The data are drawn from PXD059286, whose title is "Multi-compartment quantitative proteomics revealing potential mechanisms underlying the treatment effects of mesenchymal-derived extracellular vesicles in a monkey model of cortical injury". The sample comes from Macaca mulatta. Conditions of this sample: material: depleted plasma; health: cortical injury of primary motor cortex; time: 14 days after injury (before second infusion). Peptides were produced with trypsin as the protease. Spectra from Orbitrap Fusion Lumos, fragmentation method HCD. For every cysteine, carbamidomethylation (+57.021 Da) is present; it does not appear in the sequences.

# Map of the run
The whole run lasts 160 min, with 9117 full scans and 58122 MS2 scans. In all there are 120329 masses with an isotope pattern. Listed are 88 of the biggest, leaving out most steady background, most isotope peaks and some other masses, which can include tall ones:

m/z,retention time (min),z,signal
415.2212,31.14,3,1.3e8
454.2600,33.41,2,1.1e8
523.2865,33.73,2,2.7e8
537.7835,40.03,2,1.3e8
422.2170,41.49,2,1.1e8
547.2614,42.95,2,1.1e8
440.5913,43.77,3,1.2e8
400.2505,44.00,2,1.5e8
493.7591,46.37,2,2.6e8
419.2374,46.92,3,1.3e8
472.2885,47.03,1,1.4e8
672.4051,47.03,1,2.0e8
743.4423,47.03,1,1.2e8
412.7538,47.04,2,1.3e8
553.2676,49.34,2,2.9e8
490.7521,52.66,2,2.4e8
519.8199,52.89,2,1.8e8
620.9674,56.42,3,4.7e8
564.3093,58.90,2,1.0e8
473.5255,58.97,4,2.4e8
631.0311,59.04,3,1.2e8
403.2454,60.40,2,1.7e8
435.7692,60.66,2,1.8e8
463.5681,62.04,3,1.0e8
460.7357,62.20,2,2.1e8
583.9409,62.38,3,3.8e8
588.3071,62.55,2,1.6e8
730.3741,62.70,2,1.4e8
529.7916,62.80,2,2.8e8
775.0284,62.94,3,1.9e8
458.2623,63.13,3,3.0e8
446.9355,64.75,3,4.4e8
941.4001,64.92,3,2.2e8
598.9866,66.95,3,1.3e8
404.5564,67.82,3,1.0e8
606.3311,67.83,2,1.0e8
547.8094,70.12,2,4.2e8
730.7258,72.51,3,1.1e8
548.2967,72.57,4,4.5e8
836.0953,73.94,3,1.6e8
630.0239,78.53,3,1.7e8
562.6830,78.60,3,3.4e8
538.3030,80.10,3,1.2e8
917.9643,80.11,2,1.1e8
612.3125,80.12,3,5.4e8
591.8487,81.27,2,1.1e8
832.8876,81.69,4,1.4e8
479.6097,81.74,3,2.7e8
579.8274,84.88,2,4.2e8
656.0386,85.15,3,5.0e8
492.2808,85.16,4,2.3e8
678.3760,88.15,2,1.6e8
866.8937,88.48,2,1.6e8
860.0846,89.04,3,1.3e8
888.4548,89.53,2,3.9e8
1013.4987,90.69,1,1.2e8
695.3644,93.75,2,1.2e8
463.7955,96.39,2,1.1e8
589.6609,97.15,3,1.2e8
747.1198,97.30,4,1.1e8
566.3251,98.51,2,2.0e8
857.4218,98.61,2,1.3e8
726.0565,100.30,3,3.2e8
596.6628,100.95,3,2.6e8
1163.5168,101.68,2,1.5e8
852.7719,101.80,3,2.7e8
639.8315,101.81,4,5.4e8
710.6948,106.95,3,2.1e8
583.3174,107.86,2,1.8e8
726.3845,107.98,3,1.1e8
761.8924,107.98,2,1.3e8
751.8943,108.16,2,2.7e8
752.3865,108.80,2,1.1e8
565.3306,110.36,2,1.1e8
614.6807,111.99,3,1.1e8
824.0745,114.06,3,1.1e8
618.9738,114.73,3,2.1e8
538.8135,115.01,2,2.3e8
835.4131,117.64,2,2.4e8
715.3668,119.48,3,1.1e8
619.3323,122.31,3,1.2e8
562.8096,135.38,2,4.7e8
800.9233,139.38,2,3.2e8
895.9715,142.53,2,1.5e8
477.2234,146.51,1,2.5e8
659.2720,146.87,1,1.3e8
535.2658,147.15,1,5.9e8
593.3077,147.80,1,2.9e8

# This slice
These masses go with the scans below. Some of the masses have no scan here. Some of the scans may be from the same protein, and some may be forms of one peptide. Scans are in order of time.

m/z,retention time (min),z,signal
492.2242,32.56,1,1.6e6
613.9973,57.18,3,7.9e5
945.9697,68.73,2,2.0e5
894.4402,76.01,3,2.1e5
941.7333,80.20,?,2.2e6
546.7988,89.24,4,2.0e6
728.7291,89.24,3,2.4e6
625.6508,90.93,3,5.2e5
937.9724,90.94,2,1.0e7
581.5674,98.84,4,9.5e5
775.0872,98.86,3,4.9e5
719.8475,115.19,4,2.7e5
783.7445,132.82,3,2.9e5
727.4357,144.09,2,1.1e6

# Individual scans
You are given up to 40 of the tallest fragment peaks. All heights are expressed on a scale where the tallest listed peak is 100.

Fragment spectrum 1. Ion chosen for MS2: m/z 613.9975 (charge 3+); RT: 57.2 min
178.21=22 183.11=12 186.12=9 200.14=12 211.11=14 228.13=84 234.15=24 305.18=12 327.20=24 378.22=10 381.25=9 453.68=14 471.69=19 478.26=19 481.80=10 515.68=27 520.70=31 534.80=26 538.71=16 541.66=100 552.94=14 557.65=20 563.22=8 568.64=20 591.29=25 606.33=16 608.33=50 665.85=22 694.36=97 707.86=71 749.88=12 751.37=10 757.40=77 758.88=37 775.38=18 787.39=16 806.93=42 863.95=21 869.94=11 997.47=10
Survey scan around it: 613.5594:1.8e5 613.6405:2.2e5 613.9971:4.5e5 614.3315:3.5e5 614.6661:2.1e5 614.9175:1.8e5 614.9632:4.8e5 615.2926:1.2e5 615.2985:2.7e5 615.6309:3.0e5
What it could be: {"LNVVGTHRIEDGMLASK": 0.90}
Explained peaks: 234.15 = y2 +SK | 305.18 = y3 +A | 606.33 = y6 +GML | 707.86 = y13(2+) | 757.40 = y14(2+) +V | 806.93 = y15(2+) +V | 863.95 = y16(2+) +N | 228.13 = b2 +LN | 327.20 = b3 +V | 211.11 = b2-17 | 200.14 = a2

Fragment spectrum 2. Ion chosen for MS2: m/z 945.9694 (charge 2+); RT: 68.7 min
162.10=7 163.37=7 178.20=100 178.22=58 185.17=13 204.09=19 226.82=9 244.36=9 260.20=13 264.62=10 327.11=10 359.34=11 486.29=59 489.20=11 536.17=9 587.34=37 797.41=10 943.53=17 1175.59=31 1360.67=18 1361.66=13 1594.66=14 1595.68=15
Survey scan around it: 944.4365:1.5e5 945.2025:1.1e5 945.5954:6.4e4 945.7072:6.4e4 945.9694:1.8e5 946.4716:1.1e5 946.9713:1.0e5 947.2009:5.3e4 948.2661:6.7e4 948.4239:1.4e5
What it could be: {"VIGNM[+15.9949]GQTMEQVTPELK": 0.90}
Explained peaks: 260.20 = y2 +LK | 486.29 = y4 +PE | 587.34 = y5 +T | 943.53 = y8 +EQV | 1175.59 = y10 +TM | 1360.67 = y12 +GQ | 185.17 = a2

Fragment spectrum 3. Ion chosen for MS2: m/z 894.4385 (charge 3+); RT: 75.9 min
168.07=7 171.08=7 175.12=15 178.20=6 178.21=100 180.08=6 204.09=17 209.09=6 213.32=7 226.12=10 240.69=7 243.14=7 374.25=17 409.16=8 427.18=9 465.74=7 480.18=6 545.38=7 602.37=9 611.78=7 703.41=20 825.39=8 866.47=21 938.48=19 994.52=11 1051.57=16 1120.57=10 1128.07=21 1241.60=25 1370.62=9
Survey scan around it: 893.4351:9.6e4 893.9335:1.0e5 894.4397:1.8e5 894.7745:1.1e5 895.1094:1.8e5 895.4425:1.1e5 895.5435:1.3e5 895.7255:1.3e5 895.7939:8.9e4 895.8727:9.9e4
What it could be: {"GMTHPLSTLISSSQSCQYTLDAKR": 0.90}
Explained peaks: 175.12 = y1 +R | 374.25 = y3 +AK | 602.37 = y5 +LD | 703.41 = y6 +T | 866.47 = y7 +Y | 994.52 = y8 +Q | 1241.60 = y10 +SC | 1128.07 = y20(2+) | 427.18 = b4 | 825.39 = b8 | 938.48 = b9 +L | 1051.57 = b10 +I | 409.16 = b4-18 | 1120.57 = b11-18

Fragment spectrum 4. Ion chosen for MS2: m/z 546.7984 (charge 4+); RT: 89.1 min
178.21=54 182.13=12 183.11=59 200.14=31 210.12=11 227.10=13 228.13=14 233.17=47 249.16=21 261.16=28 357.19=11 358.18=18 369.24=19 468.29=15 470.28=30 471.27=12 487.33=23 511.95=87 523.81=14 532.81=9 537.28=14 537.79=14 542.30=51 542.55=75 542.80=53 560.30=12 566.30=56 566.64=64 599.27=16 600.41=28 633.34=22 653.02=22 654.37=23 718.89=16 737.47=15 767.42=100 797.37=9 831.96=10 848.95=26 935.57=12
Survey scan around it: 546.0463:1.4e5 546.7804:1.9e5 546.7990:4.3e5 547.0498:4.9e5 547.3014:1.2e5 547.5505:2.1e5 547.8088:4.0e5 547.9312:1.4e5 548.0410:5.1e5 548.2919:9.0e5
What it could be: {"QVFLYPEKDEPTHILNIK": 0.99}
Explained peaks: 487.33 = y4 | 600.41 = y5 +I | 737.47 = y6 +H | 369.24 = y6(2+) | 935.57 = y8 +PT | 468.29 = y8(2+) | 532.81 = y9(2+) +E | 654.37 = y11(2+) +KD | 718.89 = y12(2+) +E | 767.42 = y13(2+) +P | 511.95 = y13(3+) | 848.95 = y14(2+) +Y | 566.30 = y14(3+) | 653.02 = y16(3+) +FL | 228.13 = b2 +QV | 523.81 = y9-18(2+) | 210.12 = b2-18 | 357.19 = b3-18 | 358.18 = b3-17 | 470.28 = b4-18 | 633.34 = b5-18 | 200.14 = a2 | 542.30 = prec-18(4+) | 542.55 = prec-17(4+) | 227.10 = internal PE | 233.17 = internal FL-28 | 261.16 = internal FL | 599.27 = internal PEKDE | 542.80 = prec-17(4+) iso1 | 566.64 = y14(3+) iso1

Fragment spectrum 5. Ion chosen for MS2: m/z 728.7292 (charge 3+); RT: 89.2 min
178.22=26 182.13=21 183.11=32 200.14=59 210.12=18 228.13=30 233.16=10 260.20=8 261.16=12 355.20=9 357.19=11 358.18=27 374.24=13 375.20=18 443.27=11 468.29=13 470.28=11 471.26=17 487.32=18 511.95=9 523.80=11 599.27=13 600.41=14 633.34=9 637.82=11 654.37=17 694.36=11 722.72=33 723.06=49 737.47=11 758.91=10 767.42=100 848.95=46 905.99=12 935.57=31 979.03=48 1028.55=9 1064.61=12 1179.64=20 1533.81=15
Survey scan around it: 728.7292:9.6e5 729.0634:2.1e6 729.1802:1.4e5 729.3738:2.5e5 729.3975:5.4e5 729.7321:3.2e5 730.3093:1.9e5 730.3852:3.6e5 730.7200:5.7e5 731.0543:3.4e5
The same neutral mass as scan 4, in a different charge state and at about the same time. The peaks in common include scan 4's y4, y5, y6, y8, y8(2+), y11(2+), y13(2+) and y14(2+).
What it could be: {"QVFLYPEKDEPTHILNIK": 0.99}
Explained peaks: 260.20 = y2 +IK | 374.24 = y3 +N | 487.32 = y4 +L | 600.41 = y5 +I | 737.47 = y6 +H | 935.57 = y8 +PT | 468.29 = y8(2+) | 1064.61 = y9 +E | 1179.64 = y10 +D | 654.37 = y11(2+) +K | 1533.81 = y13 +PE | 767.42 = y13(2+) | 848.95 = y14(2+) +Y | 979.03 = y16(2+) +FL | 228.13 = b2 +QV | 375.20 = b3 +F | 523.80 = y9-18(2+) | 758.91 = y13-17(2+) | 210.12 = b2-18 | 357.19 = b3-18 | 358.18 = b3-17 | 470.28 = b4-18 | 471.26 = b4-17 | 633.34 = b5-18 | 200.14 = a2 | 722.72 = prec-18(3+) | 723.06 = prec-17(3+) | 233.16 = internal FL-28 | 261.16 = internal FL | 355.20 = internal PEK | 599.27 = internal PEKDE

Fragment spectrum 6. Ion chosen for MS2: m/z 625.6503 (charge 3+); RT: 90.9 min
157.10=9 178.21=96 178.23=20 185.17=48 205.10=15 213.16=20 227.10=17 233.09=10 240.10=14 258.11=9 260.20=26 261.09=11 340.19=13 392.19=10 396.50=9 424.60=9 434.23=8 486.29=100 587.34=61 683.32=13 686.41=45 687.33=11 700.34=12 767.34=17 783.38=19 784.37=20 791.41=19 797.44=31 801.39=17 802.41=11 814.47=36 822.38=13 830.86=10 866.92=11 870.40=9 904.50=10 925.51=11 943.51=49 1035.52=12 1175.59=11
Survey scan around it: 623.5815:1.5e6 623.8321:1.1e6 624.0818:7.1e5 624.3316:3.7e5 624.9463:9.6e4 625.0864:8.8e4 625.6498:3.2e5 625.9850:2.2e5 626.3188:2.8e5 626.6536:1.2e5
Against scan 2, this peptide measures about 16.00 Da lighter. The peaks in common include scan 2's y2, y4, y5, y8 and y10.
What it could be: {"VIGNMGQTMEQVTPELK": 0.99}
Explained peaks: 260.20 = y2 +LK | 486.29 = y4 +PE | 587.34 = y5 +T | 686.41 = y6 +V | 814.47 = y7 +Q | 943.51 = y8 +E | 1175.59 = y10 +TM | 213.16 = b2 +VI | 700.34 = b7 | 801.39 = b8 +T | 797.44 = y7-17 | 683.32 = b7-17 | 783.38 = b8-18 | 784.37 = b8-17 | 185.17 = a2 | 205.10 = internal TM-28 | 227.10 = internal PE | 233.09 = internal TM | 240.10 = internal EQ-18 | 258.11 = internal EQ | 261.09 = internal ME | 340.19 = internal PEL

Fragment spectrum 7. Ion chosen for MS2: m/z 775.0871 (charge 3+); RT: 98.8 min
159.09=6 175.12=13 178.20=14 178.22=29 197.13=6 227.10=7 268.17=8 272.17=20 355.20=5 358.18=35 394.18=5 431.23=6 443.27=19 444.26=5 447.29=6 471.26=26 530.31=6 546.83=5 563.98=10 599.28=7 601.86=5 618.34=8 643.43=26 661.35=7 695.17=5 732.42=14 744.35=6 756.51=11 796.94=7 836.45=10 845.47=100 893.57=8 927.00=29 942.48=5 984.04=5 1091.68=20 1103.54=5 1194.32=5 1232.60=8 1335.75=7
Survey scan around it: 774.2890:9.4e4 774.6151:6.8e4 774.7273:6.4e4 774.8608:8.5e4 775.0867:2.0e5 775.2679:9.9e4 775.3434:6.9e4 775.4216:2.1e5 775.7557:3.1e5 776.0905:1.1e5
What it could be: {"[-17.0265]-QVFLYPEKDEPTHILNIKR": 0.99}
Explained peaks: 175.12 = y1 +R | 643.43 = y5 | 756.51 = y6 +I | 893.57 = y7 +H | 447.29 = y7(2+) | 1091.68 = y9 +PT | 1335.75 = y11 +DE | 732.42 = y12(2+) +K | 796.94 = y13(2+) +E | 845.47 = y14(2+) +P | 927.00 = y15(2+) +Y | 358.18 = b3 +[-17.0265]-QVF | 471.26 = b4 +L | 1103.54 = b9 | 1232.60 = b10 +E | 601.86 = y10-18(2+) | 836.45 = y14-18(2+) | 443.27 = a4 | 227.10 = internal PE | 355.20 = internal PEK

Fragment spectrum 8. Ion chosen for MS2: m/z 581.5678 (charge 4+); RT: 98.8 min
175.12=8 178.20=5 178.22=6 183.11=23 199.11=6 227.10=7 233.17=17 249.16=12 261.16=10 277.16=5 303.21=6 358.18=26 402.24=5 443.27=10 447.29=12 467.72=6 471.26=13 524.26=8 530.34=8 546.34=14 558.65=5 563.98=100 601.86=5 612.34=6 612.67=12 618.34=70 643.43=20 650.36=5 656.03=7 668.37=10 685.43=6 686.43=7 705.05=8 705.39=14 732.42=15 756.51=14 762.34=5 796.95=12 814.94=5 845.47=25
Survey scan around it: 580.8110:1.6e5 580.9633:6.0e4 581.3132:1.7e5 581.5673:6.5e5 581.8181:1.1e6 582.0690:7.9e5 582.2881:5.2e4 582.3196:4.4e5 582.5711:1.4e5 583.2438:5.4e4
The same neutral mass as scan 7, at another charge and at about the same time. Shared peaks include scan 7's b4, y1, y5, y6, y7(2+), y12(2+), y13(2+) and y14(2+).
What it could be: {"[-17.0265]-QVFLYPEKDEPTHILNIKR": 0.99}
Explained peaks: 175.12 = y1 +R | 530.34 = y4 +NIK | 643.43 = y5 +L | 756.51 = y6 +I | 447.29 = y7(2+) +H | 546.34 = y9(2+) +PT | 668.37 = y11(2+) +DE | 732.42 = y12(2+) +K | 796.95 = y13(2+) +E | 845.47 = y14(2+) +P | 563.98 = y14(3+) | 618.34 = y15(3+) +Y | 656.03 = y16(3+) +L | 705.05 = y17(3+) +F | 358.18 = b3 +[-17.0265]-QVF | 471.26 = b4 +L | 601.86 = y10-18(2+) | 183.11 = a2 | 443.27 = a4 | 199.11 = internal PT | 227.10 = internal PE | 233.17 = internal FL-28 | 249.16 = internal LY-28 | 261.16 = internal FL | 277.16 = internal LY | 705.39 = y17(3+) iso1

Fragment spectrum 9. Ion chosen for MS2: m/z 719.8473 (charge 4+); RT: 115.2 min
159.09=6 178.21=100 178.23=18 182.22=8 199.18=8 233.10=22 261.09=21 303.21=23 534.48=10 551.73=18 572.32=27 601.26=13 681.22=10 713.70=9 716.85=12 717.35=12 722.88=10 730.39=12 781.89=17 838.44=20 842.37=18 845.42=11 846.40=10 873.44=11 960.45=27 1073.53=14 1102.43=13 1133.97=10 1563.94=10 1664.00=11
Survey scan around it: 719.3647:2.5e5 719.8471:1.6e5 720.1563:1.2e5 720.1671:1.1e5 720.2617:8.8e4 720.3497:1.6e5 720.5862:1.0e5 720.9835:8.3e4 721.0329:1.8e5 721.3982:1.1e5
What it could be: {"MEPKDEDQEVLLQTFLDDASPGDKR": 0.99}
Explained peaks: 303.21 = y2 +KR | 159.09 = y4(3+) +GD | 572.32 = y5 +P | 730.39 = y7 +AS | 845.42 = y8 +D | 960.45 = y9 +D | 1073.53 = y10 +L | 781.89 = y14(2+) | 838.44 = y15(2+) +L | 261.09 = b2 +ME | 601.26 = b5 +PKD | 1102.43 = b9 | 551.73 = b9(2+) | 716.85 = y13-17(2+) | 233.10 = a2 | 717.35 = y13-17(2+) iso1

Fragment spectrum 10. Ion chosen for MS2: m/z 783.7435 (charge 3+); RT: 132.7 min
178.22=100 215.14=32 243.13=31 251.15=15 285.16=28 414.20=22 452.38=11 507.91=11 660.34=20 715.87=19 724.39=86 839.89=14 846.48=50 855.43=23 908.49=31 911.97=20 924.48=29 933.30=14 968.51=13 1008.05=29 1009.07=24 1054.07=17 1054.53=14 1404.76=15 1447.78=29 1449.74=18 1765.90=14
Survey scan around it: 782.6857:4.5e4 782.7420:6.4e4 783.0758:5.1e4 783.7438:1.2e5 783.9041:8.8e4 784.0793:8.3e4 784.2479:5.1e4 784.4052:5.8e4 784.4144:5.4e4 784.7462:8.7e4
What it could be: {"IEGNLIFDPNNYLPKETMLK": 0.90}
Explained peaks: 846.48 = y7 | 1447.78 = y12 | 724.39 = y12(2+) | 855.43 = y14(2+) +FD | 911.97 = y15(2+) +I | 968.51 = y16(2+) +L | 1054.07 = y18(2+) +GN | 243.13 = b2 +IE | 414.20 = b4 +GN | 715.87 = y12-17(2+) | 215.14 = a2 | 285.16 = internal GNL

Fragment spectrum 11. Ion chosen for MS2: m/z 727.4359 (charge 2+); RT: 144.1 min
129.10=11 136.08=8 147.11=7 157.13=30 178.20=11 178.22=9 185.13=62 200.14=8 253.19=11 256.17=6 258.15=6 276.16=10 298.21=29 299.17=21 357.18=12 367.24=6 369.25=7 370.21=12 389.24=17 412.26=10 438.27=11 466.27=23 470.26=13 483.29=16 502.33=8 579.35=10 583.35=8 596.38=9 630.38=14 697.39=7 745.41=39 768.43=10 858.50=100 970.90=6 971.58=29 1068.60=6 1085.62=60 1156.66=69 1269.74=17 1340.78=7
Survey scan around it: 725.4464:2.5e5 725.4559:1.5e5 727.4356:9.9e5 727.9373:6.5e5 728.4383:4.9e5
What it could be: {"IAIANIIDQIIEK": 0.99}
Explained peaks: 147.11 = y1 +K | 276.16 = y2 +E | 389.24 = y3 +I | 502.33 = y4 +I | 630.38 = y5 +Q | 745.41 = y6 +D | 858.50 = y7 +I | 971.58 = y8 +I | 1085.62 = y9 +N | 1156.66 = y10 +A | 1269.74 = y11 +I | 1340.78 = y12 +A | 185.13 = b2 +IA | 298.21 = b3 +I | 369.25 = b4 +A | 483.29 = b5 +N | 596.38 = b6 +I | 129.10 = y1-18 | 258.15 = y2-18 | 1068.60 = y9-17 | 466.27 = b5-17 | 579.35 = b6-17 | 157.13 = a2 | 256.17 = internal AIA | 299.17 = internal IAN | 357.18 = internal IDQ | 370.21 = internal AIAN | 412.26 = internal IANI | 470.26 = internal IIDQ

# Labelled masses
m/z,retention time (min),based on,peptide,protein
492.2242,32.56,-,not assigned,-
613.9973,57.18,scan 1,LNVVGTHRIEDGMLASK,a variant or close relative of APOB
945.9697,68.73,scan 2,VIGNM[+15.9949]GQTMEQVTPELK,APOB
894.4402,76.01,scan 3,GMTHPLSTLISSSQSCQYTLDAKR,APOB
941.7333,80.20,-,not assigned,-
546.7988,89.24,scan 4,QVFLYPEKDEPTHILNIK,APOB
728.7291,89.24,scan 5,QVFLYPEKDEPTHILNIK,APOB
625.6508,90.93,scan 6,VIGNMGQTMEQVTPELK,APOB
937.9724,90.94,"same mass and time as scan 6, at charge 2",VIGNMGQTMEQVTPELK,APOB
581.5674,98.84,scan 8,[-17.0265]-QVFLYPEKDEPTHILNIKR,APOB
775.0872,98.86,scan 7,[-17.0265]-QVFLYPEKDEPTHILNIKR,APOB
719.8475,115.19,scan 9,MEPKDEDQEVLLQTFLDDASPGDKR,APOB
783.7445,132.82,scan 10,IEGNLIFDPNNYLPKETMLK,APOB
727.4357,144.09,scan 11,IAIANIIDQIIEK,a variant or close relative of APOB

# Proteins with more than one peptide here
- Scans 1, 2, 3, 4, 5, 6, 7, 8, 9, 10 and 11: 8 peptides of Apolipoprotein B-100 (APOB, F7CEU1) or of its close relatives.